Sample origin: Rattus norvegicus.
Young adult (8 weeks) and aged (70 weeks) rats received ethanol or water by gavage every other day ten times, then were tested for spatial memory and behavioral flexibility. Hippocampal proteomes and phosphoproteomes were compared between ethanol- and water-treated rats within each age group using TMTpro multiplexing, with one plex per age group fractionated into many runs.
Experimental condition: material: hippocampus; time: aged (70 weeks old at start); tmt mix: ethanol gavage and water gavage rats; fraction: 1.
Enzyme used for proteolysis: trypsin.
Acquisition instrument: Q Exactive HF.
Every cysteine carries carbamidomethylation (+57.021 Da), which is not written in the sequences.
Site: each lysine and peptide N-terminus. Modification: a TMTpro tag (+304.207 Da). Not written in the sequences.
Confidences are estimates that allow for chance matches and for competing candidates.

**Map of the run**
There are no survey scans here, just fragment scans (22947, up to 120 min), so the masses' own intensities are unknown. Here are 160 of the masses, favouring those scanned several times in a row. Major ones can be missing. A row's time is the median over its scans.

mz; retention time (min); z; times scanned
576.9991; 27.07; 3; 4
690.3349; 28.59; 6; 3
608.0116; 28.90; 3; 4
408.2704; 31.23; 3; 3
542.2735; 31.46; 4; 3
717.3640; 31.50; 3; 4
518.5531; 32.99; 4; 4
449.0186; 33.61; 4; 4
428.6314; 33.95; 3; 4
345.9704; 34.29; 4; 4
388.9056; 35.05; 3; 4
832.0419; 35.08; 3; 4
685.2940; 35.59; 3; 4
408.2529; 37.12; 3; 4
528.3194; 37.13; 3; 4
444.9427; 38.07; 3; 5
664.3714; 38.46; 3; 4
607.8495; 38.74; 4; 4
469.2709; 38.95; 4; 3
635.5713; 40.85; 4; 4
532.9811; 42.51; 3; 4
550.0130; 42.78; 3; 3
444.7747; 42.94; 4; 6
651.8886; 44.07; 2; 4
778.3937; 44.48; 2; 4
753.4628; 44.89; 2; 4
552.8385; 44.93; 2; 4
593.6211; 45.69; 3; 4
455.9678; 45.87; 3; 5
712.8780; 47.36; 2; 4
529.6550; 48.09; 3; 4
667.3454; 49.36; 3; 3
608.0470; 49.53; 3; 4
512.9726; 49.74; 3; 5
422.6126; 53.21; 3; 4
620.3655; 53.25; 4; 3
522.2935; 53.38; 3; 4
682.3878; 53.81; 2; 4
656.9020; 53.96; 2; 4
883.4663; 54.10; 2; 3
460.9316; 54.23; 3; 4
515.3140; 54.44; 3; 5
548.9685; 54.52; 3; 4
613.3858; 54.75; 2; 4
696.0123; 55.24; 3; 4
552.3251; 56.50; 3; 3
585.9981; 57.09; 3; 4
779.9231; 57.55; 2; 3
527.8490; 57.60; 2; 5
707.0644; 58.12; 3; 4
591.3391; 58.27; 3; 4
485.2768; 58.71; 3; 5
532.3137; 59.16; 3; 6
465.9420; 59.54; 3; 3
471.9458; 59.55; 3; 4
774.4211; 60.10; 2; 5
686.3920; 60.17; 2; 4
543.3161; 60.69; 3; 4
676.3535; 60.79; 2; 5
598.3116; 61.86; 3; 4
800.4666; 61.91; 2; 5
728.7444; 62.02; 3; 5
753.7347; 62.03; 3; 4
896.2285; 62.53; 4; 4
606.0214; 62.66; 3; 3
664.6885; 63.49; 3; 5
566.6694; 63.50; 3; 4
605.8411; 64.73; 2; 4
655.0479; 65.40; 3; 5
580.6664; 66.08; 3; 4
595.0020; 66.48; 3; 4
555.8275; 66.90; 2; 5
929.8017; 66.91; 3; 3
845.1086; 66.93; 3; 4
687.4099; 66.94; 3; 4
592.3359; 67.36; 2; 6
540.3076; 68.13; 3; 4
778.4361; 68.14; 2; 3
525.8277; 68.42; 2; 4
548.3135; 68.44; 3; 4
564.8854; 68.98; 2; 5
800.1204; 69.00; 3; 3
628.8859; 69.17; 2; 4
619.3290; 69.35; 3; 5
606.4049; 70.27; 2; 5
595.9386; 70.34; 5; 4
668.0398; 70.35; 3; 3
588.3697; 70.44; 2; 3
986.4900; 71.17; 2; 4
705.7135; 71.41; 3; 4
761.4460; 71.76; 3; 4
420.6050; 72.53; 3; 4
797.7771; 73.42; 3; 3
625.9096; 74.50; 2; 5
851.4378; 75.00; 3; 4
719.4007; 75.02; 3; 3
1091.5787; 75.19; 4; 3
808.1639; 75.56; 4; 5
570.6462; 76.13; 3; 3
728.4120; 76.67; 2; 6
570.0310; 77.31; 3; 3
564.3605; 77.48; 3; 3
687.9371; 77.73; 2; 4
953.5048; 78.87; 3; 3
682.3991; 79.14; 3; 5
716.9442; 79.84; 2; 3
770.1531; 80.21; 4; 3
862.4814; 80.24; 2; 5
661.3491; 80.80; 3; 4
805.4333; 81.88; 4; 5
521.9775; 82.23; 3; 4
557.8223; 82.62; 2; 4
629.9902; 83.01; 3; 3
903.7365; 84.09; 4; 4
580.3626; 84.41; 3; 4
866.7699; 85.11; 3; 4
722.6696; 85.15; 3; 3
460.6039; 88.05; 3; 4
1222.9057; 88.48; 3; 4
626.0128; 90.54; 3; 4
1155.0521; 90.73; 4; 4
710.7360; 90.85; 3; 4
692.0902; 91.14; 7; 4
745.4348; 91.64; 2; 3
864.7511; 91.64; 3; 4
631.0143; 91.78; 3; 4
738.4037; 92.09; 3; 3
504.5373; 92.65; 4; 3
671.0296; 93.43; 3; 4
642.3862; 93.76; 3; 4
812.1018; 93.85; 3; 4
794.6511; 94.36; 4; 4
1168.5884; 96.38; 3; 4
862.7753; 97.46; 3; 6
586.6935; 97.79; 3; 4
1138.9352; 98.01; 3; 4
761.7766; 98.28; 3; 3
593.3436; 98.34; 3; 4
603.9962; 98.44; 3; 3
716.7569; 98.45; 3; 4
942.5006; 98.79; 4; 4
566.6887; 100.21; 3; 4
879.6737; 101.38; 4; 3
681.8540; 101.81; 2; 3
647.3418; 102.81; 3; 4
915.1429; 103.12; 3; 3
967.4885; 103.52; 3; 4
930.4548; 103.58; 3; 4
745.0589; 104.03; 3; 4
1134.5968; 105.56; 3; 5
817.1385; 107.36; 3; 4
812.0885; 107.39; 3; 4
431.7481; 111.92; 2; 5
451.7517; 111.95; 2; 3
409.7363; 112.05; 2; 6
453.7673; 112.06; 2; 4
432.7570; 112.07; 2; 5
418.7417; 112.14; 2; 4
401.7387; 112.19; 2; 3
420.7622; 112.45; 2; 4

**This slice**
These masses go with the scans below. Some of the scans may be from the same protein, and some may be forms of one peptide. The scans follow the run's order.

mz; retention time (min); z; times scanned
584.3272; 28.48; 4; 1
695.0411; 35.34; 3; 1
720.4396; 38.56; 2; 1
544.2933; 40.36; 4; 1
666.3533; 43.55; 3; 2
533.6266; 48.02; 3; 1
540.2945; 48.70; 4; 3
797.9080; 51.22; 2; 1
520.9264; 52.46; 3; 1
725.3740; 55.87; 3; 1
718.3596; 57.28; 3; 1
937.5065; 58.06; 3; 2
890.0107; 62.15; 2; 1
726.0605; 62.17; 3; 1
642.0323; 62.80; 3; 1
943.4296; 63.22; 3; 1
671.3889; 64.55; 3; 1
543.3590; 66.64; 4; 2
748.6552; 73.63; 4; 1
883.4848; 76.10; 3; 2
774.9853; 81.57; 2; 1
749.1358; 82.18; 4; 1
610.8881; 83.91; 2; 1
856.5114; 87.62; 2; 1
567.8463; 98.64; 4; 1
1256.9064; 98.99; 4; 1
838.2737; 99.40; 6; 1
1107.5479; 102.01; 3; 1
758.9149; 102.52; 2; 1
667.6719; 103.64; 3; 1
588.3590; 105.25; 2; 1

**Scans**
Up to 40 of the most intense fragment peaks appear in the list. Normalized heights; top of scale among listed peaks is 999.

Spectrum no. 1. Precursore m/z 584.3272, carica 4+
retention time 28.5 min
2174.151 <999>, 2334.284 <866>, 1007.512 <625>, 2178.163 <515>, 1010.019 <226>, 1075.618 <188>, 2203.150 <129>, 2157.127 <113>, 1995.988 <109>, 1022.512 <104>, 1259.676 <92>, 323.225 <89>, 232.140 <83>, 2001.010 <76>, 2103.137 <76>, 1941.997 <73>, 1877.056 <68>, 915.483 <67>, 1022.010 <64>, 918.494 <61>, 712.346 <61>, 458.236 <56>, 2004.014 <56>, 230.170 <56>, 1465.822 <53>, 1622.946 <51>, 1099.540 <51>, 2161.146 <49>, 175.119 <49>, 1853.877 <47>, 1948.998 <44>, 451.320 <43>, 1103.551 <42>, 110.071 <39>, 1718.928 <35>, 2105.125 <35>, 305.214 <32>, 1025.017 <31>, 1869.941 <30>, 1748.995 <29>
Fragment matches:
- y1, 175.119
- y2, 232.140
- y4, 458.236
- y7, 1075.618
- y9, 1622.946
- b3, 712.346
- b5, 1259.676
- b7, 1748.995
- b8, 1877.056
- b10, 2103.137
- p, 2334.284
- whole tag, 305.214
Peptide call: YEDKDGKQPEGR
Reliability: 0.90

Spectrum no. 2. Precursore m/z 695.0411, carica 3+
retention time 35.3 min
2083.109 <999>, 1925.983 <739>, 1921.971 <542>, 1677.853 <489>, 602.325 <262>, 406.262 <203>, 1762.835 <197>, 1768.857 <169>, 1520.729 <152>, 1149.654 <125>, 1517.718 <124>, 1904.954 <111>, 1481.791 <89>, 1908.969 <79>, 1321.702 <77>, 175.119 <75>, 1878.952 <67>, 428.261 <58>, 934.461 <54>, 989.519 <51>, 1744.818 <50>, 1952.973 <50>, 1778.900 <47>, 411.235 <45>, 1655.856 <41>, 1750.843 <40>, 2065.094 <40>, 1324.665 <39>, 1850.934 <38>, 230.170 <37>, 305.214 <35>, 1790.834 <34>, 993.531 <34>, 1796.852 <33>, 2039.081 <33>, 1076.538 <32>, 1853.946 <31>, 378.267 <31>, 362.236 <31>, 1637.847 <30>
Fragment matches:
- y1, 175.119
- y4, 428.261
- y6, 602.325
- y8, 1149.654
- y10, 1321.702
- y13, 1677.853
- b1, 406.262
- b6, 934.461
- b8, 1481.791
- b10, 1655.856
- y4-NH3, 411.235
- b10-H2O, 1637.847
- a1, 378.267
- p, 2083.109
- whole tag, 305.214
Peptide call: TPCVGDKDSSPGVR
Reliability: 0.90

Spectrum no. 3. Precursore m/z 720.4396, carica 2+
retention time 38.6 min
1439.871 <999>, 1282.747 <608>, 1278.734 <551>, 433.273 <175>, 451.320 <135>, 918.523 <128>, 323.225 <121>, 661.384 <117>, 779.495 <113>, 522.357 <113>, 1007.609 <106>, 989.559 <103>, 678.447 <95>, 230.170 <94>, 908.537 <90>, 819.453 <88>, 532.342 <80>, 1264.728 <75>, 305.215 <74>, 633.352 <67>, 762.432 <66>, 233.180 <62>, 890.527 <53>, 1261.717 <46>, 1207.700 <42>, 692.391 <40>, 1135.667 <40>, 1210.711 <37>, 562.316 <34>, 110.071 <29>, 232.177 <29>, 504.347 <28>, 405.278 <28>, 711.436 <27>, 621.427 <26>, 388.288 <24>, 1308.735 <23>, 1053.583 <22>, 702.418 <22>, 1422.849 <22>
Fragment matches:
- y1, 451.320
- y2, 522.357
- y3, 621.427
- y4, 678.447
- y5, 779.495
- y6, 908.537
- y7, 1007.609
- b1, 433.273
- b2, 532.342
- b3, 661.384
- b4, 762.432
- b5, 819.453
- b6, 918.523
- b7, 989.559
- y6-H2O, 890.527
- a1, 405.278
- a2, 504.347
- p-H2O++, 711.436
- p, 1439.871
- whole tag, 305.215
Peptide call: QVETGVAK
Reliability: 0.99

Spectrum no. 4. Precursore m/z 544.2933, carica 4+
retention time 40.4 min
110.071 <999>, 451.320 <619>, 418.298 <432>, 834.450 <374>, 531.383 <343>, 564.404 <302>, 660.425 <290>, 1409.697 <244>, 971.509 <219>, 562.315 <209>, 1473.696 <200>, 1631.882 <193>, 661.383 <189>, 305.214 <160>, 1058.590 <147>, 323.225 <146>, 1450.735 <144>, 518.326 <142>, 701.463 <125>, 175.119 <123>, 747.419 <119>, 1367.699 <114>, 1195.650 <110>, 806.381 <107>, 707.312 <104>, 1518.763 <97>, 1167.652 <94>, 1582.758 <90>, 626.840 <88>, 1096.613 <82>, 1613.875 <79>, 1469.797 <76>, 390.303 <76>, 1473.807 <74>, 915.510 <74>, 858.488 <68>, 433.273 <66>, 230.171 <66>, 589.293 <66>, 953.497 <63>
Fragment matches:
- y1, 451.320
- y2, 564.404
- y3, 701.463
- y6, 1058.590
- y7, 1195.650
- y8++, 626.840
- y9, 1367.699
- b1, 418.298
- b2, 531.383
- b3, 660.425
- b10, 1473.696
- y10-CH4SO, 1450.735
- b5-CH4SO, 858.488
- b6-CH4SO, 915.510
- b10-CH4SO, 1409.697
- a1, 390.303
- imm(H), 110.071
- whole tag, 305.214
Peptide call: LLEM(+15.99)DGHNQDHLK
Reliability: 0.99

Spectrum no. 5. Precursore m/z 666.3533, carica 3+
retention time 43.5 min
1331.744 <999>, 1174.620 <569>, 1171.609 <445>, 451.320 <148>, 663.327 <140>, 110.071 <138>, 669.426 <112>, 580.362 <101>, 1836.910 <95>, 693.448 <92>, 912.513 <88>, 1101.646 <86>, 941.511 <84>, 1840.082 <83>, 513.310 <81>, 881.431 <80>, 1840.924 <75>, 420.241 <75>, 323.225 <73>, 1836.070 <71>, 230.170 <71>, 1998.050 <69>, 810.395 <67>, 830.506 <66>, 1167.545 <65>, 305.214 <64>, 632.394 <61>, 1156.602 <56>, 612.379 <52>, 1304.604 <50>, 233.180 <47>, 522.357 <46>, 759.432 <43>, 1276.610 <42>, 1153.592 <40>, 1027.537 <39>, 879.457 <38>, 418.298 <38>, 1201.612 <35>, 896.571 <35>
Fragment matches:
- y1, 451.320
- y2, 580.362
- y3, 693.448
- y4, 830.506
- b1, 418.298
- b3, 632.394
- b5, 879.457
- b7, 1167.545
- b8, 1304.604
- a8, 1276.610
- imm(H), 110.071
- whole tag, 305.214
Peptide call: LVDSCCQHLEK
Reliability: 0.99

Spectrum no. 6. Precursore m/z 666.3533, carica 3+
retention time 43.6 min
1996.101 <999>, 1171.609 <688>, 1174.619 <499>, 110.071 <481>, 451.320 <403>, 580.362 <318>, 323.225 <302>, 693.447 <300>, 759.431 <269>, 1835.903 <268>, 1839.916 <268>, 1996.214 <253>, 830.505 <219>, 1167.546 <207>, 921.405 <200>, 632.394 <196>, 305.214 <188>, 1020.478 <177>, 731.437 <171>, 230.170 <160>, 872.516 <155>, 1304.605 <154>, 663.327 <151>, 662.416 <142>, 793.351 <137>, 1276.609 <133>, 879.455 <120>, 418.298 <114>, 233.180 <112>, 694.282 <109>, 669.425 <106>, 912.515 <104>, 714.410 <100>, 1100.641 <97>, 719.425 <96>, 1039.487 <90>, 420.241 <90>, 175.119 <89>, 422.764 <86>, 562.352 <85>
Same precursor as scan 5 and at about the same time. Recurring here: that scan's b3, b5, b7, b8, y1, y2, y3 and y4.
Fragment matches:
- y1, 451.320
- y2, 580.362
- y3, 693.447
- y4, 830.505
- b1, 418.298
- b3, 632.394
- b4, 719.425
- b5, 879.455
- b6, 1039.487
- b7, 1167.546
- b8, 1304.605
- y2-H2O, 562.352
- a8, 1276.609
- imm(H), 110.071
- whole tag, 305.214
Peptide call: LVDSCCQHLEK
Reliability: 0.99

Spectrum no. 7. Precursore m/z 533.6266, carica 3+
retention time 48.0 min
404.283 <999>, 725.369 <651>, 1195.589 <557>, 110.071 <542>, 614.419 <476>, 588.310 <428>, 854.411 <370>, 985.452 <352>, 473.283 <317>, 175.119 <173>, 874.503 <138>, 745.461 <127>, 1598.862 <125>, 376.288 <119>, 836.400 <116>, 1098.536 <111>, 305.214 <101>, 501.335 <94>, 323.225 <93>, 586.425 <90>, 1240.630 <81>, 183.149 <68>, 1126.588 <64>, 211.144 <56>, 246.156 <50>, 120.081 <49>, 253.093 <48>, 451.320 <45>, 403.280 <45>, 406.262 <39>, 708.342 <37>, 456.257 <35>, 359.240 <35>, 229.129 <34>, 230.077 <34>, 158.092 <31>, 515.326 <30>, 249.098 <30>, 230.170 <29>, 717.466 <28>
Fragment matches:
- y1, 175.119
- y2, 246.156
- y3, 359.240
- y4, 473.283
- y5, 588.310
- y6, 725.369
- y7, 854.411
- y8, 985.452
- y9, 1098.536
- y10, 1195.589
- b1, 404.283
- b2, 501.335
- b3, 614.419
- b4, 745.461
- b5, 874.503
- b7, 1126.588
- b8, 1240.630
- y1-NH3, 158.092
- y2-NH3, 229.129
- y4-NH3, 456.257
- y6-NH3, 708.342
- y7-H2O, 836.400
- a1, 376.288
- a3, 586.425
- a4, 717.466
- p, 1598.862
- int PL-CO, 183.149
- int PL, 211.144
- int DN, 230.077
- int HD, 253.093
- imm(H), 110.071
- whole tag, 305.214
Peptide call: VPLMEHDNIAR
Reliability: 0.99

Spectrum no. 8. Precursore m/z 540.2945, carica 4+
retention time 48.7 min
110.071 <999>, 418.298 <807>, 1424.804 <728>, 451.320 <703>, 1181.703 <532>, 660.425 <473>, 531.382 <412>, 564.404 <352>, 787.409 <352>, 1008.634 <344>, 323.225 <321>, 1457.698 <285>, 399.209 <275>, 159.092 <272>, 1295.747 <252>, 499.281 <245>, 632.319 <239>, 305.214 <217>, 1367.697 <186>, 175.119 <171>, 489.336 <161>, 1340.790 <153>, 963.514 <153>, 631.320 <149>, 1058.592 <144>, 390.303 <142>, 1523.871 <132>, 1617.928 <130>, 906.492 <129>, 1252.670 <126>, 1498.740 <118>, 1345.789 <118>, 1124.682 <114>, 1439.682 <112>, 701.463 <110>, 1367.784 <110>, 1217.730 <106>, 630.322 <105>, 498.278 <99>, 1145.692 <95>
Relative to scan 4, this peptide measures about 16.00 Da lighter. Recurring here: scan 4's b1, b2, b3, y1, y2, y3, y6 and y9. Shifted by that mass: scan 4's b10 to 1457.698.
Fragment matches:
- y1, 451.320
- y2, 564.404
- y3, 701.463
- y6, 1058.592
- y8, 1252.670
- y9, 1367.697
- y10, 1498.740
- b1, 418.298
- b2, 531.382
- b3, 660.425
- b5, 906.492
- b6, 963.514
- b10, 1457.698
- b10-H2O, 1439.682
- a1, 390.303
- imm(H), 110.071
- whole tag, 305.214
Peptide call: LLEMDGHNQDHLK
Reliability: 0.99

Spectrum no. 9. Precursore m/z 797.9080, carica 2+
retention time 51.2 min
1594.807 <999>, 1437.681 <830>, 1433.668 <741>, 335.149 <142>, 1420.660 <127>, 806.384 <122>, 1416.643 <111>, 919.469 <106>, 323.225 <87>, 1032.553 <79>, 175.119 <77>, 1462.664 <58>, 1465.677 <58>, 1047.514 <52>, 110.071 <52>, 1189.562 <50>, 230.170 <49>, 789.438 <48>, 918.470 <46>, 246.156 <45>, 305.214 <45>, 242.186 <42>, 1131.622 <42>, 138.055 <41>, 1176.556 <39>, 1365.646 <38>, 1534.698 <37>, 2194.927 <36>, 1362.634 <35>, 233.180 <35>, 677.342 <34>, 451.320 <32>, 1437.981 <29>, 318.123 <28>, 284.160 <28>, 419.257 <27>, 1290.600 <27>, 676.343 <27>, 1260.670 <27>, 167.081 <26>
Fragment matches:
- y1, 175.119
- y2, 335.149
- y5, 676.343
- y7, 918.470
- y8, 1047.514
- y9, 1176.556
- b1, 419.257
- b3, 677.342
- b4, 806.384
- b5, 919.469
- b6, 1032.553
- b7, 1131.622
- b8, 1260.670
- y2-NH3, 318.123
- p, 1594.807
- whole tag, 305.214
Peptide call: NEEEILVECR
Reliability: 0.99

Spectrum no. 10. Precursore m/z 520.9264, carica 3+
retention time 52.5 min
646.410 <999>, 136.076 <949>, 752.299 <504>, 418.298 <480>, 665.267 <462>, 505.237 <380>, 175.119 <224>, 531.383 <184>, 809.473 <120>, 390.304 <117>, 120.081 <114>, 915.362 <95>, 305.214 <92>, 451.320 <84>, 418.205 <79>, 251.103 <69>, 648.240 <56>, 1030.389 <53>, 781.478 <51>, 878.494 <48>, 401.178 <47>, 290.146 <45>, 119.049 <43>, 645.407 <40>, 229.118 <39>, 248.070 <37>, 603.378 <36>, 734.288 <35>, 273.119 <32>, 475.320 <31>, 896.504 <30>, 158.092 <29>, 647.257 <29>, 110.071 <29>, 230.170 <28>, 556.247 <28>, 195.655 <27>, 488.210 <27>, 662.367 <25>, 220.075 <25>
Fragment matches:
- y1, 175.119
- y2, 290.146
- y3, 418.205
- y4, 505.237
- y5, 665.267
- y6, 752.299
- y7, 915.362
- y8, 1030.389
- b1, 418.298
- b2, 531.383
- b3, 646.410
- b4, 809.473
- b5, 896.504
- y1-NH3, 158.092
- y2-NH3, 273.119
- y3-NH3, 401.178
- y4-NH3, 488.210
- y5-H2O, 647.257
- y5-NH3, 648.240
- y6-H2O, 734.288
- b5-H2O, 878.494
- a1, 390.304
- a4, 781.478
- int SC-CO, 220.075
- int LD, 229.118
- int SC, 248.070
- int YS, 251.103
- imm(Y), 136.076
- whole tag, 305.214
Peptide call: ILDYSCSQDR
Reliability: 0.99

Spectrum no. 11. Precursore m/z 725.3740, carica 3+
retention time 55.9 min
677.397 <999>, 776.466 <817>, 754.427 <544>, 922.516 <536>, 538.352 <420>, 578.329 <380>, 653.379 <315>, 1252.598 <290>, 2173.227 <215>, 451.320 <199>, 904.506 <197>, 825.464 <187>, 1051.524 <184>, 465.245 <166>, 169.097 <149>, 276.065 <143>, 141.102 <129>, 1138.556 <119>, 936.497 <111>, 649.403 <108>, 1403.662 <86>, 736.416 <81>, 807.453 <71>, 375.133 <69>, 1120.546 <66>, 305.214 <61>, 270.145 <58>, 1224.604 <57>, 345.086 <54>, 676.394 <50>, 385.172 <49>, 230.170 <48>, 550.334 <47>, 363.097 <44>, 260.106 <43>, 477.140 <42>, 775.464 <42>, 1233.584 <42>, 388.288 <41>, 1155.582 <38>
Fragment matches:
- y1, 451.320
- y2, 538.352
- y3, 653.379
- y4, 754.427
- y5, 825.464
- y6, 922.516
- b1, 465.245
- b2, 578.329
- b3, 677.397
- b4, 776.466
- b5, 936.497
- b6, 1051.524
- b7, 1138.556
- b8, 1252.598
- y4-H2O, 736.416
- y5-H2O, 807.453
- y6-H2O, 904.506
- b7-H2O, 1120.546
- b10-NH3, 1403.662
- a2, 550.334
- a3, 649.403
- a8, 1224.604
- int PA-CO, 141.102
- int PA, 169.097
- int VC, 260.106
- int PAT, 270.145
- int CD, 276.065
- int CDS-H2O, 345.086
- int CDS, 363.097
- int VCD, 375.133
- int PATD, 385.172
- int CDSN, 477.140
- whole tag, 305.214
Peptide call: CLVVCDSNPATDSK
Reliability: 0.99

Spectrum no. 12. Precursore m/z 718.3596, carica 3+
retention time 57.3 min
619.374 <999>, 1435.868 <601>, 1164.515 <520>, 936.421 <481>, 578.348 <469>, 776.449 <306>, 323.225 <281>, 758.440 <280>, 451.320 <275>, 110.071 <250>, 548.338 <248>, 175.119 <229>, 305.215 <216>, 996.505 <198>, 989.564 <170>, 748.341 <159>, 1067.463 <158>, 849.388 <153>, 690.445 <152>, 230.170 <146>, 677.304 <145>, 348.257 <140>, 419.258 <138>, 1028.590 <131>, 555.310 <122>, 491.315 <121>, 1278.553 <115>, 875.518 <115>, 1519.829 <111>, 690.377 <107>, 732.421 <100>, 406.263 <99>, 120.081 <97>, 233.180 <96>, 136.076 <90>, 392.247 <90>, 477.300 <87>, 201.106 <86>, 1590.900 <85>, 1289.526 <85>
Fragment matches:
- y1, 175.119
- y5, 677.304
- y6, 748.341
- y7, 849.388
- y8, 936.421
- y9, 1067.463
- y10, 1164.515
- y11, 1278.553
- b1, 392.247
- b2, 491.315
- b3, 578.348
- b5, 776.449
- b6, 875.518
- b7, 989.564
- b5-H2O, 758.440
- whole tag, 305.215
Peptide call: SVSPTVNPMSTAMQNER
Reliability: 0.99

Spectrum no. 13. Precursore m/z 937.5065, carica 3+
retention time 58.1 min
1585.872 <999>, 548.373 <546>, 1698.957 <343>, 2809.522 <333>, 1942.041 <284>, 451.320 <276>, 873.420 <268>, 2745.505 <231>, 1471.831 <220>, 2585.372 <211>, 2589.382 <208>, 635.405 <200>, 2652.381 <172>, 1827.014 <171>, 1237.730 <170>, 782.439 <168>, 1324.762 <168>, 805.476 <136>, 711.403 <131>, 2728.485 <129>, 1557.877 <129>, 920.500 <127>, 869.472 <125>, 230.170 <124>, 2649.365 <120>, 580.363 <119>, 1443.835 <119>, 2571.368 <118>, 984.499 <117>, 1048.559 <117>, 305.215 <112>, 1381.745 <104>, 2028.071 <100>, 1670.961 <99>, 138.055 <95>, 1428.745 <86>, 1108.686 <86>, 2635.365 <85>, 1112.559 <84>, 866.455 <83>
Fragment matches:
- y1, 451.320
- y2, 548.373
- y3, 635.405
- y4, 782.439
- y5, 869.472
- y6, 984.499
- y7, 1112.559
- b4, 1108.686
- b5, 1237.730
- b6, 1324.762
- b7, 1471.831
- b8, 1585.872
- b9, 1698.957
- b10, 1827.014
- b11, 1942.041
- y5-CH4SO, 805.476
- y6-CH4SO, 920.500
- y7-CH4SO, 1048.559
- a7, 1443.835
- a8, 1557.877
- a9, 1670.961
- whole tag, 305.215
Peptide call: LKEEESFNIQN(+0.98)SM(+15.99)SPK
Reliability: 0.99

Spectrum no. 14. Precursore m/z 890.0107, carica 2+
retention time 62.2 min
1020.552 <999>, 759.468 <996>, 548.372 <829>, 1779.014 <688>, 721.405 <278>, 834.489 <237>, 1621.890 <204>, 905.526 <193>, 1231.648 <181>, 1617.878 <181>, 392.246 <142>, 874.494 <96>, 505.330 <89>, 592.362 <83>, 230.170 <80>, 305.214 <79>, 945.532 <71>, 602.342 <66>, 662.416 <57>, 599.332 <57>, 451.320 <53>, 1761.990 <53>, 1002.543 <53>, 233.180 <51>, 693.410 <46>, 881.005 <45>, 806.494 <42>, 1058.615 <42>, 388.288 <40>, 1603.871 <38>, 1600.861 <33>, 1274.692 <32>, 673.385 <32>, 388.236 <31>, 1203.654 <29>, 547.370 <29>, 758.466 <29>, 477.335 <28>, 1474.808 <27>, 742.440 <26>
Fragment matches:
- y1, 451.320
- y2, 548.372
- y3, 662.416
- y4, 759.468
- y5, 874.494
- y6, 945.532
- y7, 1058.615
- y9, 1274.692
- b1, 392.246
- b2, 505.330
- b3, 592.362
- b4, 721.405
- b5, 834.489
- b6, 905.526
- b7, 1020.552
- b9, 1231.648
- y4-NH3, 742.440
- b7-H2O, 1002.543
- a2, 477.335
- a4, 693.410
- a5, 806.494
- a9, 1203.654
- p-H2O++, 881.005
- p, 1779.014
- whole tag, 305.214
Peptide call: SLSELADPNPK
Reliability: 0.99

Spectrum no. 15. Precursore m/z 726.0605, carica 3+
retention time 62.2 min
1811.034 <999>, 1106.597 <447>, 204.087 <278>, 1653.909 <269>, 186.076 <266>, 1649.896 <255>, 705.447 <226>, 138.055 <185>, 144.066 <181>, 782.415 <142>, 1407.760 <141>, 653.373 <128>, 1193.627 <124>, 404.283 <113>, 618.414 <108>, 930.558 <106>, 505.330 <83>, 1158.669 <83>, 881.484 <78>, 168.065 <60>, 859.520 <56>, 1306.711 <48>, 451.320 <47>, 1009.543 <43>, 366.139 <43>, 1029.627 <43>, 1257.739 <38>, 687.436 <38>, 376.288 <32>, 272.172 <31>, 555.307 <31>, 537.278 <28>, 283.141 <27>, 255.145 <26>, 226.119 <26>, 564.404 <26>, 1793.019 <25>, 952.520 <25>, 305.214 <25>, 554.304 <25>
Fragment matches:
- y2, 272.172
- y5, 554.304
- y6, 653.373
- y7, 782.415
- y8, 881.484
- y9, 952.520
- y10, 1009.543
- y11, 1106.597
- y12, 1193.627
- y13, 1306.711
- y14, 1407.760
- b1, 404.283
- b2, 505.330
- b3, 618.414
- b4, 705.447
- b6, 859.520
- b7, 930.558
- b8, 1029.627
- b9, 1158.669
- b10, 1257.739
- y2-NH3, 255.145
- y5-NH3, 537.278
- b4-H2O, 687.436
- a1, 376.288
- HexNAc fragment, 138.055
- HexNAc fragment, 144.066
- HexNAc-2H2O, 168.065
- HexNAc-H2O, 186.076
- HexNAc, 204.087
- HexHexNAc, 366.139
- Y0, 1811.034
- int QP, 226.119
- int PGQ, 283.141
- whole tag, 305.214
Peptide call: VTISPGAVEVPGQPR and O-linked sugar of composition HexNAc1Hex1 (+365.132 Da), position not fixed by the fragments
Reliability: 0.90

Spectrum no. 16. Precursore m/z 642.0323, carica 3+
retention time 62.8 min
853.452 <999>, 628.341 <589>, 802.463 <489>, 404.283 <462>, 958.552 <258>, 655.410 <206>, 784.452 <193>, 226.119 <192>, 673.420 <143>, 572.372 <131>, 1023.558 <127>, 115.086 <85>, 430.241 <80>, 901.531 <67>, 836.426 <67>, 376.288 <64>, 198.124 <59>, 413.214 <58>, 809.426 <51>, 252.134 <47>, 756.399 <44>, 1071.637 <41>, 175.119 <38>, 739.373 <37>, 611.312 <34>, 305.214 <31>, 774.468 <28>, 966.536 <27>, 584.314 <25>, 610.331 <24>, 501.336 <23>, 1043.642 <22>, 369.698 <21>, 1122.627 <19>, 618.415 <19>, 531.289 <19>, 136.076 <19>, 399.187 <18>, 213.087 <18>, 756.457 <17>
Fragment matches:
- y1, 175.119
- y4, 430.241
- y5, 531.289
- y6, 628.341
- y7, 756.399
- y8, 853.452
- y9, 966.536
- y10, 1023.558
- y11, 1122.627
- b1, 404.283
- b2, 501.336
- b3, 572.372
- b4, 673.420
- b5, 802.463
- b6, 901.531
- b7, 958.552
- b8, 1071.637
- y4-NH3, 413.214
- y6-H2O, 610.331
- y6-NH3, 611.312
- y7-NH3, 739.373
- y7-H2O++, 369.698
- y8-NH3, 836.426
- b4-H2O, 655.410
- b5-H2O, 784.452
- a1, 376.288
- a5, 774.468
- a8, 1043.642
- int PQ-CO, 198.124
- int PQ, 226.119
- int PATE, 399.187
- whole tag, 305.214
Peptide call: VPATEVGLPQPTPSAR
Reliability: 0.99

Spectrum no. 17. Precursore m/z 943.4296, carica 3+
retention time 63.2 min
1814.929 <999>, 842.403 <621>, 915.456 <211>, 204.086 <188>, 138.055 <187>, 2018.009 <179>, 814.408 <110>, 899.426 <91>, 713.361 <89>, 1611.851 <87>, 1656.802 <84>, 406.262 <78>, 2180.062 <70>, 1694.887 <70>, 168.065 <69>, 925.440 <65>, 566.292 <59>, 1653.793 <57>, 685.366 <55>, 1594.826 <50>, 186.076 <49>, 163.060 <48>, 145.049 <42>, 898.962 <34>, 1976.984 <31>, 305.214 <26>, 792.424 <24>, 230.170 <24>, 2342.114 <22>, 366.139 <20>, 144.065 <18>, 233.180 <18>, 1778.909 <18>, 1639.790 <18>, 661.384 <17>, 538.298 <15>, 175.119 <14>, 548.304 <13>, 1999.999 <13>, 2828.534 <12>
Fragment matches:
- y1, 175.119
- b2, 548.304
- b3, 661.384
- b4, 792.424
- HexNAc fragment, 138.055
- HexNAc fragment, 144.065
- HexNAc-2H2O, 168.065
- HexNAc-H2O, 186.076
- HexNAc, 204.086
- HexHexNAc, 366.139
- Y0, 1611.851
- Y1, 1814.929
- Y2, 2018.009
- Y3, 2180.062
- Y4, 2342.114
- whole tag, 305.214
Peptide call: NELMLN(+1216.42)SSLMR
Reliability: 0.90

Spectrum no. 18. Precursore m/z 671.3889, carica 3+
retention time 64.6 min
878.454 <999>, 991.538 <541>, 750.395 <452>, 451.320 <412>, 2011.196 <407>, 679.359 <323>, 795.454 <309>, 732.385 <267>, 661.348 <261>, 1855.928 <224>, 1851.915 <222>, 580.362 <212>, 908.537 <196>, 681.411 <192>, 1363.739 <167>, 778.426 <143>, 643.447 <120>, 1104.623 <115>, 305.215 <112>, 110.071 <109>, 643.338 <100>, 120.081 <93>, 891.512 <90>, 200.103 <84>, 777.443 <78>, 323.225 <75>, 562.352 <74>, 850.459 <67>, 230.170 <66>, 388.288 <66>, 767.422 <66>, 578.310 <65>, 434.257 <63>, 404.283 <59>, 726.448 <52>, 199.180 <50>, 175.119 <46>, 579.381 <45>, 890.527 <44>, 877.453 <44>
Fragment matches:
- y1, 451.320
- y2, 580.362
- y3, 681.411
- y4, 795.454
- y5, 908.537
- b1, 434.257
- b3, 578.310
- b4, 679.359
- b5, 750.395
- b6, 878.454
- b7, 991.538
- b8, 1104.623
- y2-H2O, 562.352
- y4-H2O, 777.443
- y4-NH3, 778.426
- y5-H2O, 890.527
- y5-NH3, 891.512
- b4-H2O, 661.348
- b5-H2O, 732.385
- a6, 850.459
- int AQ, 200.103
- whole tag, 305.215
Peptide call: EGSTAQLIINTEK
Reliability: 0.99

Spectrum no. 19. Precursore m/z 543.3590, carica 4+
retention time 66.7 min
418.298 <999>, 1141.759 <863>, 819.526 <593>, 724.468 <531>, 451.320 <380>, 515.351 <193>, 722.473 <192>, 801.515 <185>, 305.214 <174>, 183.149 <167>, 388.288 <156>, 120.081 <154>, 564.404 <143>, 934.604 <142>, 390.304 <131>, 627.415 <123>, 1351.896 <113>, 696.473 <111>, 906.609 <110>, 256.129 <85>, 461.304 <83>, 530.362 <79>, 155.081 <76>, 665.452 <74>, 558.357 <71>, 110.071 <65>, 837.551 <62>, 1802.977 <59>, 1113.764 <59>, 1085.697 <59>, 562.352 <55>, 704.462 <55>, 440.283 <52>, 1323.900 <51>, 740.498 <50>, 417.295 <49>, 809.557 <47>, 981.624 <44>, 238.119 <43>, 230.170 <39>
Fragment matches:
- y1, 451.320
- y2, 564.404
- y3, 665.452
- y4, 722.473
- y5, 819.526
- b1, 418.298
- b2, 515.351
- b5, 1141.759
- b7, 1351.896
- y4-H2O, 704.462
- y5-H2O, 801.515
- a1, 390.304
- a5, 1113.764
- a7, 1323.900
- int PG, 155.081
- int PGT-H2O, 238.119
- int PGT, 256.129
- int PK, 530.362
- int PPK, 627.415
- int PPPK, 724.468
- int PKPL, 740.498
- int PPKPL, 837.551
- int PPPKPL, 934.604
- whole tag, 305.214
Peptide call: LPPPKPLPGTLK
Reliability: 0.99

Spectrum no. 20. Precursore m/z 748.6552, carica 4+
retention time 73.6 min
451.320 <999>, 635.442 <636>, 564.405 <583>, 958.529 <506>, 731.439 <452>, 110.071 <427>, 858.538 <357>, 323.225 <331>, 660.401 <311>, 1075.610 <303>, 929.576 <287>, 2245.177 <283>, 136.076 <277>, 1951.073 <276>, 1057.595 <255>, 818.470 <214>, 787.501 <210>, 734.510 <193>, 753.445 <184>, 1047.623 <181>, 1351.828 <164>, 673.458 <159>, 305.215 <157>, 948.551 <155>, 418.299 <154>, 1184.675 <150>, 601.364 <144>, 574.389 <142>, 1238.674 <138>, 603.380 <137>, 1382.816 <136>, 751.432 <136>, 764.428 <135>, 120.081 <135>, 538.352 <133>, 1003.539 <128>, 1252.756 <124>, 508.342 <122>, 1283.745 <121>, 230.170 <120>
Fragment matches:
- y1, 451.320
- y2, 564.405
- y3, 635.442
- y4, 734.510
- b1, 418.299
- b3, 603.380
- b4, 660.401
- b5, 731.439
- b6, 818.470
- b9, 1075.610
- b10, 1238.674
- b8-H2O, 958.529
- b9-H2O, 1057.595
- imm(Y), 136.076
- whole tag, 305.215
Peptide call: IGQGASGTVYTAM(+15.99)DVATGQEVAIK
Reliability: 0.90

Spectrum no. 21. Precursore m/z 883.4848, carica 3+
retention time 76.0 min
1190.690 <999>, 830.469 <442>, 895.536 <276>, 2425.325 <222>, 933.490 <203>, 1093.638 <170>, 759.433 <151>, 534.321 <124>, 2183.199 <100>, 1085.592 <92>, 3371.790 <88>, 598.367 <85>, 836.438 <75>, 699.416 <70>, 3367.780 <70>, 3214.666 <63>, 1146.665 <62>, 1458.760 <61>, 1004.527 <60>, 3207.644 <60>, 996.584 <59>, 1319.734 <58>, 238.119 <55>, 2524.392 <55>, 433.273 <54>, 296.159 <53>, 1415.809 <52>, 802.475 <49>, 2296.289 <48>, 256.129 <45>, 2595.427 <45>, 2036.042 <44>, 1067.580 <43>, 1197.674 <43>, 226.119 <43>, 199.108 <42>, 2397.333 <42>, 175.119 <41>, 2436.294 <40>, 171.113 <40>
Fragment matches:
- y1, 175.119
- y5, 598.367
- y6, 699.416
- y8, 895.536
- y9, 996.584
- y10, 1093.638
- y11, 1190.690
- y12, 1319.734
- b1, 433.273
- b2, 534.321
- b4, 759.433
- b5, 830.469
- b8, 1085.592
- b11, 1458.760
- b8-H2O, 1067.580
- a5, 802.475
- int GL, 171.113
- int TP, 199.108
- int PQ, 226.119
- int PTG-H2O, 238.119
- int PTG, 256.129
- int PPT, 296.159
Peptide call: QTPQAPTGLMEPPTPVTPVVQR
Reliability: 0.99

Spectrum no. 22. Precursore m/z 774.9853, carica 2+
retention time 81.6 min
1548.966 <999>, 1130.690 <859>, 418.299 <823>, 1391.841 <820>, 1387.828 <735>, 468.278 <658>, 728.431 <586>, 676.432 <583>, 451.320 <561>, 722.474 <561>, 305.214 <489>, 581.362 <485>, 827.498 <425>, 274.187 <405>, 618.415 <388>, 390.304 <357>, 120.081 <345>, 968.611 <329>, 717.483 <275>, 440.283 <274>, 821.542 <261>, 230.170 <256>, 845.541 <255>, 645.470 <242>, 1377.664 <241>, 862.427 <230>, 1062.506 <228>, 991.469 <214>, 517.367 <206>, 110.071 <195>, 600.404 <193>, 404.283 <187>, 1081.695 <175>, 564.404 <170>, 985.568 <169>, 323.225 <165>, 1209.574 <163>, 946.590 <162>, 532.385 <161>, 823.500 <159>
Fragment matches:
- y1, 451.320
- y2, 564.404
- y4, 722.474
- y5, 821.542
- y6, 968.611
- y7, 1081.695
- b1, 468.278
- b2, 581.362
- b3, 728.431
- b4, 827.498
- b6, 985.568
- a1, 440.283
- p, 1548.966
- imm(F), 120.081
- whole tag, 305.214
Peptide call: YIFVGTLK
Reliability: 0.99

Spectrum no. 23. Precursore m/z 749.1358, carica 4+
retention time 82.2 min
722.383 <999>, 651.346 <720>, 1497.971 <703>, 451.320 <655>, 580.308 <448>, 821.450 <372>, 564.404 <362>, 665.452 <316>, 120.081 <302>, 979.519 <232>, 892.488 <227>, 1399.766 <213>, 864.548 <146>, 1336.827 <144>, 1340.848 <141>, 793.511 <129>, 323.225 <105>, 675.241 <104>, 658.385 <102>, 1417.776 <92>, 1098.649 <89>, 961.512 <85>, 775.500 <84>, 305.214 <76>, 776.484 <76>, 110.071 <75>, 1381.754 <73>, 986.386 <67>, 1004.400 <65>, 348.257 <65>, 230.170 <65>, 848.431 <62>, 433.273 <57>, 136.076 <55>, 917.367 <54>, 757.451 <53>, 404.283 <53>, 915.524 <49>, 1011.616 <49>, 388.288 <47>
Fragment matches:
- y1, 451.320
- y2, 564.404
- y3, 665.452
- y4, 793.511
- y5, 864.548
- y6, 1011.616
- y7, 1098.649
- b2, 433.273
- b3, 580.308
- b4, 651.346
- b5, 722.383
- b6, 821.450
- b7, 892.488
- b8, 979.519
- y4-H2O, 775.500
- y4-NH3, 776.484
- b5-CH4SO, 658.385
- b6-CH4SO, 757.451
- b8-CH4SO, 915.524
- b8-H2O, 961.512
- a1, 348.257
- int PTSNCD, 675.241
- imm(F), 120.081
- whole tag, 305.214
Peptide call: AGM(+15.99)AAVASPTSNCDLESFAQTLK
Reliability: 0.99

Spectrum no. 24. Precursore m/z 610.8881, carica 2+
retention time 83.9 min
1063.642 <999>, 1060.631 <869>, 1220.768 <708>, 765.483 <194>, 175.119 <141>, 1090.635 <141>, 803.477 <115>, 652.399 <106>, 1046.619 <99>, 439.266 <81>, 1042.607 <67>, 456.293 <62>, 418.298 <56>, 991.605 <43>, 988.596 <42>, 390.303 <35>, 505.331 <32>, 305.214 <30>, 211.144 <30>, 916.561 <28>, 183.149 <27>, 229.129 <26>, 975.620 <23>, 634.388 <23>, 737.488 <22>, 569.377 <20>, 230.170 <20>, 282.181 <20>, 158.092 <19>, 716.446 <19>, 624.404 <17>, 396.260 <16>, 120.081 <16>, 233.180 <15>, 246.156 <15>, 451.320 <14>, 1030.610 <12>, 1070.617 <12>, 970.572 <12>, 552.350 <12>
Fragment matches:
- y1, 175.119
- y2, 246.156
- y4, 456.293
- y5, 569.377
- y6, 716.446
- y7, 803.477
- b1, 418.298
- b2, 505.331
- b3, 652.399
- b4, 765.483
- b6, 975.620
- y1-NH3, 158.092
- y2-NH3, 229.129
- y4-NH3, 439.266
- y5-NH3, 552.350
- b3-H2O, 634.388
- a1, 390.303
- a3, 624.404
- a4, 737.488
- p, 1220.768
- int PLA, 282.181
- imm(F), 120.081
- whole tag, 305.214
Peptide call: ISFLPLAR
Reliability: 0.99

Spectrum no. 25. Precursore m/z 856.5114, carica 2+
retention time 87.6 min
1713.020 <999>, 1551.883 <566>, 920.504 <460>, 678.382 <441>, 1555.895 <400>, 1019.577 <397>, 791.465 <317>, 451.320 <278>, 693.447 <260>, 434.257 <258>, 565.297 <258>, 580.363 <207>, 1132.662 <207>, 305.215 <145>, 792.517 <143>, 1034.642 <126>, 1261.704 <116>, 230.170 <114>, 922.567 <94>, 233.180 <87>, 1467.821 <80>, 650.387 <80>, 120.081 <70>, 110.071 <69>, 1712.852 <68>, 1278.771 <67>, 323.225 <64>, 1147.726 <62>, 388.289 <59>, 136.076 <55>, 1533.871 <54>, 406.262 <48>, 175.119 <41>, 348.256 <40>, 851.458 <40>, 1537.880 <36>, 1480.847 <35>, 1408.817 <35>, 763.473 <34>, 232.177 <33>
Fragment matches:
- y1, 451.320
- y2, 580.363
- y3, 693.447
- y4, 792.517
- y6, 1034.642
- y7, 1147.726
- y8, 1278.771
- b1, 434.257
- b2, 565.297
- b3, 678.382
- b4, 791.465
- b5, 920.504
- b6, 1019.577
- b7, 1132.662
- b8, 1261.704
- a1, 406.262
- a3, 650.387
- a4, 763.473
- whole tag, 305.215
Peptide call: EMLIEVIEK
Reliability: 0.99

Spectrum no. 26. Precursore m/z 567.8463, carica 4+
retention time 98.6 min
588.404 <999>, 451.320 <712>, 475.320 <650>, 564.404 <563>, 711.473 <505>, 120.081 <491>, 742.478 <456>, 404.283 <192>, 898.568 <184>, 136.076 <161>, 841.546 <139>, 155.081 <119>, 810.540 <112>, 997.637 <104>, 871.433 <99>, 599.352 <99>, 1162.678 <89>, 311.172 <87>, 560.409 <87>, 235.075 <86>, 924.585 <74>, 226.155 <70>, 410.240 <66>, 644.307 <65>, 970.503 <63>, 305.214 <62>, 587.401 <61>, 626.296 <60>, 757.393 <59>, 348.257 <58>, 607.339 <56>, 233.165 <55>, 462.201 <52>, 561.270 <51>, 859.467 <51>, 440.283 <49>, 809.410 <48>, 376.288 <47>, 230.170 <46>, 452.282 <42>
Fragment matches:
- y1, 451.320
- y2, 564.404
- y3, 711.473
- y4, 810.540
- y5, 924.585
- b1, 404.283
- b2, 475.320
- b3, 588.404
- b5, 742.478
- b6, 841.546
- b7, 898.568
- b8, 997.637
- a1, 376.288
- a3, 560.409
- int PG, 155.081
- int SM(+15.99), 235.075
- int PGVG, 311.172
- int PGVGV, 410.240
- int SM(+15.99)LN, 462.201
- imm(F), 120.081
- whole tag, 305.214
Peptide call: VALPGVGVSM(+15.99)LNVFLK
Reliability: 0.99

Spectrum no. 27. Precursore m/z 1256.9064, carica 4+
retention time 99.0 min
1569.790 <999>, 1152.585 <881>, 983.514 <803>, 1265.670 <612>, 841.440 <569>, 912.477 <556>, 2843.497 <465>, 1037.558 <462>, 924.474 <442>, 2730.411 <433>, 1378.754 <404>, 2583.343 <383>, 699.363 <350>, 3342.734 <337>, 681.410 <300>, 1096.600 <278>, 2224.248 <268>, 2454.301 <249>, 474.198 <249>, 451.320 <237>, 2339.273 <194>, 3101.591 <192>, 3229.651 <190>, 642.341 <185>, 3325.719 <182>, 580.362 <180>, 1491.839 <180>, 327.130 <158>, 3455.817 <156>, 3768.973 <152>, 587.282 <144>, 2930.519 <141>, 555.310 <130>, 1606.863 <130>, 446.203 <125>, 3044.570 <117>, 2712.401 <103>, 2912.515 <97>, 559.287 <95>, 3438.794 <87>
Fragment matches:
- y1, 451.320
- y2, 580.362
- y3, 681.410
- y4, 841.440
- y5, 912.477
- y6, 983.514
- y7, 1096.600
- y11, 1569.790
- b2, 555.310
- b3, 642.341
- b4, 699.363
- b6, 924.474
- b7, 1037.558
- b8, 1152.585
- b9, 1265.670
- b10, 1378.754
- b11, 1491.839
- b12, 1606.863
- b15, 2224.248
- b16, 2339.273
- b17, 2454.301
- b18, 2583.343
- b19, 2730.411
- b20, 2843.497
- b21, 2930.519
- b22, 3044.570
- b23, 3101.591
- b24, 3229.651
- b25, 3342.734
- b26, 3455.817
- b19-H2O, 2712.401
- b21-H2O, 2912.515
- b25-NH3, 3325.719
- b26-NH3, 3438.794
- int PDN, 327.130
- int PDNF, 474.198
- int PDNFI, 587.282
Peptide call: SYSGPQIDILIDQGKDDEFLSNGQLLPDNFIAACTEK
Reliability: 0.99

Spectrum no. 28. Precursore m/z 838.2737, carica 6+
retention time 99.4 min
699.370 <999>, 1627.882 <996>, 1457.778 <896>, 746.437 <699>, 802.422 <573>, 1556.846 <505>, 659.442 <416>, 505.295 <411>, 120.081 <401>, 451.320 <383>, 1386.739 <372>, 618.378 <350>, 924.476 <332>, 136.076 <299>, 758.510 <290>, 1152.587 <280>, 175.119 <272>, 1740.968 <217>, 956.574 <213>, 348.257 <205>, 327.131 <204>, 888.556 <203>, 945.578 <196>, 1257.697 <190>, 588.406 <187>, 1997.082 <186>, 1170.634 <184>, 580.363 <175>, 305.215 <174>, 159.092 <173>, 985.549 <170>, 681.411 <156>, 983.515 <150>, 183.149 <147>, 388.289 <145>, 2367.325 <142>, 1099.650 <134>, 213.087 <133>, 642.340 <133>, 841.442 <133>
Same neutral mass as scan 27, in a different charge state and at about the same time. The peaks in common include scan 27's b4, b6, b8, y1, y2, y3, y4 and y6.
Fragment matches:
- y1, 451.320
- y2, 580.363
- y3, 681.411
- y4, 841.442
- y6, 983.515
- b3, 642.340
- b4, 699.370
- b6, 924.476
- b8, 1152.587
- int PDN, 327.131
- imm(F), 120.081
- imm(Y), 136.076
- whole tag, 305.215
Peptide call: SYSGPQIDILIDQGKDDEFLSNGQLLPDNFIAACTEK
Reliability: 0.90

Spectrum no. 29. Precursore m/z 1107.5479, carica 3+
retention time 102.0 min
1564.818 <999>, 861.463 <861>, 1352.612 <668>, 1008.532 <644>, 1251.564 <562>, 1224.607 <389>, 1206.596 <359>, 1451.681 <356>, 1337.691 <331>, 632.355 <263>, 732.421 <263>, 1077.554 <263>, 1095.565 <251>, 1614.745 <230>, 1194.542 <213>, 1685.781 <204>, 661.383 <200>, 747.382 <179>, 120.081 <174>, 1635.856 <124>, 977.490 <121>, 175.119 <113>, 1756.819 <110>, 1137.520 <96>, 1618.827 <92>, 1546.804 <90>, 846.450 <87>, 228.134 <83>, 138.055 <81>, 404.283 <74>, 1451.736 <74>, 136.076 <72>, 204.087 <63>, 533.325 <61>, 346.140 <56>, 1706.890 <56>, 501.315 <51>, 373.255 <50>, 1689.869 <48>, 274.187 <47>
Fragment matches:
- y1, 175.119
- y2, 274.187
- y3, 373.255
- y4, 501.315
- y5, 632.355
- y6, 747.382
- y7, 846.450
- y8, 977.490
- y9, 1137.520
- y10, 1194.542
- y11, 1251.564
- y12, 1352.612
- y13, 1451.681
- y14, 1614.745
- y15, 1685.781
- y16, 1756.819
- b1, 404.283
- b2, 533.325
- b3, 661.383
- b4, 732.421
- b5, 861.463
- b6, 1008.532
- b7, 1095.565
- b8, 1224.607
- b9, 1337.691
- b10, 1451.736
- b11, 1564.818
- b12, 1635.856
- b13, 1706.890
- b7-H2O, 1077.554
- b8-H2O, 1206.596
- b11-H2O, 1546.804
- b12-NH3, 1618.827
- b13-NH3, 1689.869
- int LN, 228.134
- int MVD, 346.140
- imm(F), 120.081
- imm(Y), 136.076
Peptide call: VEQAEFSELNLAAYVTGGCMVDMQVVR
Reliability: 0.99

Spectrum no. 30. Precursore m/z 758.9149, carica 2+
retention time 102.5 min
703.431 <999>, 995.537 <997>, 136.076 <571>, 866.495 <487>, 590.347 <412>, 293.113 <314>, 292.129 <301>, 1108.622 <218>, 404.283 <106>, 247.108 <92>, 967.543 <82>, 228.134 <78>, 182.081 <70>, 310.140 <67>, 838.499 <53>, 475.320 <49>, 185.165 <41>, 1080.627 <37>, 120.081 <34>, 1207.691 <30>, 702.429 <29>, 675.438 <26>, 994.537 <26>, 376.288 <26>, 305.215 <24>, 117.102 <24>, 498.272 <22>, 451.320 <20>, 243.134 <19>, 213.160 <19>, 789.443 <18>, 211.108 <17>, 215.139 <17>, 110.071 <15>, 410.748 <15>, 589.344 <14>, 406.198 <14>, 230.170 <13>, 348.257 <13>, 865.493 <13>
Fragment matches:
- y1, 182.081
- y2, 310.140
- b1, 404.283
- b2, 475.320
- b3, 590.347
- b4, 703.431
- b5, 866.495
- b6, 995.537
- b7, 1108.622
- b8, 1207.691
- y2-H2O, 292.129
- y2-NH3, 293.113
- a1, 376.288
- a4, 675.438
- a5, 838.499
- a6, 967.543
- a7, 1080.627
- int LV-CO, 185.165
- int LV, 213.160
- int EL-CO, 215.139
- int VQ, 228.134
- int EL, 243.134
- int LYE, 406.198
- imm(Y), 136.076
- whole tag, 305.215
Peptide call: VADLYELVQY
Reliability: 0.99

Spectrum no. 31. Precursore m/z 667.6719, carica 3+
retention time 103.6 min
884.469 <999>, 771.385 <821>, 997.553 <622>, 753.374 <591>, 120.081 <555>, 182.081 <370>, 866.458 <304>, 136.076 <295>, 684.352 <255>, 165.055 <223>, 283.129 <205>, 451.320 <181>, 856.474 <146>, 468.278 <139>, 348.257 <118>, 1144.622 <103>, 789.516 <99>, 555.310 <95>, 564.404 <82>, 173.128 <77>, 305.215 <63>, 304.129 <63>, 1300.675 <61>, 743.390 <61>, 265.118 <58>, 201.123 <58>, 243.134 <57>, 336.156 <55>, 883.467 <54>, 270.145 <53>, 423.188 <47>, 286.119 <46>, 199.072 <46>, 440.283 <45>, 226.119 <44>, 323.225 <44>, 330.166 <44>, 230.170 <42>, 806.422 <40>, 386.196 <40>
Fragment matches:
- y1, 182.081
- y2, 283.129
- b1, 468.278
- b2, 555.310
- b3, 684.352
- b4, 771.385
- b5, 884.469
- b6, 997.553
- b7, 1144.622
- y2-H2O, 265.118
- y3-H2O, 336.156
- y4-H2O, 423.188
- b4-H2O, 753.374
- b5-H2O, 866.458
- b9-H2O, 1300.675
- a1, 440.283
- a4, 743.390
- a5, 856.474
- int SL-CO, 173.128
- int SL, 201.123
- int LE, 243.134
- int ESL, 330.166
- imm(F), 120.081
- imm(Y), 136.076
- whole tag, 305.215
Peptide call: YSESLLFSSLESATY
Reliability: 0.99

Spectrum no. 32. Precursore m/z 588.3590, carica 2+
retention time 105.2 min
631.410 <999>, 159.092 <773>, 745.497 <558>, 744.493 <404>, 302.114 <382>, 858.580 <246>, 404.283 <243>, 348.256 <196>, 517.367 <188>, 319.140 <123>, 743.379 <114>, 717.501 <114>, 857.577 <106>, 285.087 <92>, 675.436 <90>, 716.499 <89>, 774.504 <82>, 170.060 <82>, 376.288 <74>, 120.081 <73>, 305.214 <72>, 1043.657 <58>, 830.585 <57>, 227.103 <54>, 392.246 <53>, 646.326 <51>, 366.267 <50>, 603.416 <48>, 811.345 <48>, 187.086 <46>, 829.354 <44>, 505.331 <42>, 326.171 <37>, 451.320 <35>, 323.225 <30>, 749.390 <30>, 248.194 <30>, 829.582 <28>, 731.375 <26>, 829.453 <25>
Fragment matches:
- y2, 319.140
- b1, 404.283
- b2, 517.367
- b3, 631.410
- b4, 744.493
- b5, 857.577
- b6, 1043.657
- y2-NH3, 302.114
- a1, 376.288
- a3, 603.416
- a4, 716.499
- a5, 829.582
- imm(W), 159.092
- whole tag, 305.214
Peptide call: VLNLLWN
Reliability: 0.98

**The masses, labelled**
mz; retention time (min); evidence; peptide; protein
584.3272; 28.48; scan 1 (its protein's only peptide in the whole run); YEDKDGKQPEGR; Akr7a2 (rests on one peptide)
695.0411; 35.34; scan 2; TPCVGDKDSSPGVR; Acan
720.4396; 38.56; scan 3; QVETGVAK; Bmpr2
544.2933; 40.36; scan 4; LLEM(+15.99)DGHNQDHLK; Ksr1
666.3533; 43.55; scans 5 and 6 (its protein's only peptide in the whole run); LVDSCCQHLEK; Arhgap6 (rests on one peptide)
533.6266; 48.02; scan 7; VPLMEHDNIAR; Bmpr2
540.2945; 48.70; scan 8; LLEMDGHNQDHLK; Ksr1
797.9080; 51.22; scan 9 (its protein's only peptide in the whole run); NEEEILVECR; Apbb2 (rests on one peptide)
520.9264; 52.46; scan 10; ILDYSCSQDR; Usp9x
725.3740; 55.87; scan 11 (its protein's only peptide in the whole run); CLVVCDSNPATDSK; Cbln4 (rests on one peptide)
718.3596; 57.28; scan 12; SVSPTVNPMSTAMQNER; Bmpr2
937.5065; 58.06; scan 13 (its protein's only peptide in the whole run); LKEEESFNIQN(+0.98)SM(+15.99)SPK; Cspg5 (rests on one peptide)
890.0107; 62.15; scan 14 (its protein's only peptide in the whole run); SLSELADPNPK; RCG57798, isoform CRA_a (A6JHL9) (rests on one peptide)
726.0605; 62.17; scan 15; VTISPGAVEVPGQPR plus O-linked sugar of composition HexNAc1Hex1 (+365.132 Da), site not determined; Acan
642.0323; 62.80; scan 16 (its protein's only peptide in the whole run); VPATEVGLPQPTPSAR; Prr36 (rests on one peptide)
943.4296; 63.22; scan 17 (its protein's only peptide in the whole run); NELMLN(+1216.42)SSLMR; Agrn (rests on one peptide)
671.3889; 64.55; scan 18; EGSTAQLIINTEK; Ap3b1
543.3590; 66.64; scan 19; LPPPKPLPGTLK; Adam10
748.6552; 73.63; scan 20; IGQGASGTVYTAM(+15.99)DVATGQEVAIK; Pak1
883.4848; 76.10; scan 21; QTPQAPTGLMEPPTPVTPVVQR; Syn3
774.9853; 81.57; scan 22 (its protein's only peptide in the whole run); YIFVGTLK; Otud7b (rests on one peptide)
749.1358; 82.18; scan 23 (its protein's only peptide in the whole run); AGM(+15.99)AAVASPTSNCDLESFAQTLK; Slc27a4 (rests on one peptide)
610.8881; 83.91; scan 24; ISFLPLAR; Ksr1
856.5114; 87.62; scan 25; EMLIEVIEK; Ap3b1
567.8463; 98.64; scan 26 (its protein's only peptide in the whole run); VALPGVGVSM(+15.99)LNVFLK; Cox6a1 (rests on one peptide)
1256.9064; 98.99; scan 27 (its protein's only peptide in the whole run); SYSGPQIDILIDQGKDDEFLSNGQLLPDNFIAACTEK; Esd (rests on one peptide)
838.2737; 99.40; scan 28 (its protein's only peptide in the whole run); SYSGPQIDILIDQGKDDEFLSNGQLLPDNFIAACTEK; Esd (rests on one peptide)
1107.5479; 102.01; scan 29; VEQAEFSELNLAAYVTGGCMVDMQVVR; Syn3
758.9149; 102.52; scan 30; VADLYELVQY; Vps35
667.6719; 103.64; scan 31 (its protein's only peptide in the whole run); YSESLLFSSLESATY; Tomm34 (rests on one peptide)
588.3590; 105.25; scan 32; VLNLLWN; Usp9x

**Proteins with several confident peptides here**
- Scans 2 and 15: 2 peptides of Aggrecan core protein (Acan, P07897). These scans cover residues 468-482 and 552-565 of its 2124 residues.
- Scans 3, 7 and 12: 3 peptides of receptor protein serine/threonine kinase (Bmpr2, F1LQC5). These scans cover residues 263-273, 527-543 and 797-804 of its 1052 residues.
- Scans 4, 8 and 24: 2 peptides of Kinase suppressor of ras 1 (Ksr1, A0A8I6AAT0). These scans cover residues 381-388 and 605-617 of its 915 residues.
- Scans 10 and 32: 2 peptides of ubiquitinyl hydrolase 1 (Usp9x, A0A0G2K2C7). These scans cover residues 507-513 and 535-544 of its 2559 residues.
- Scans 18 and 25: 2 peptides of AP-3 complex subunit beta (Ap3b1, A0ABK0LIE5). These scans cover residues 186-194 and 1069-1081 of its 1099 residues.
- Scans 21 and 29: 2 peptides of Synapsin-3 (Syn3, O70441). These scans cover residues 69-90 and 121-147 of its 579 residues.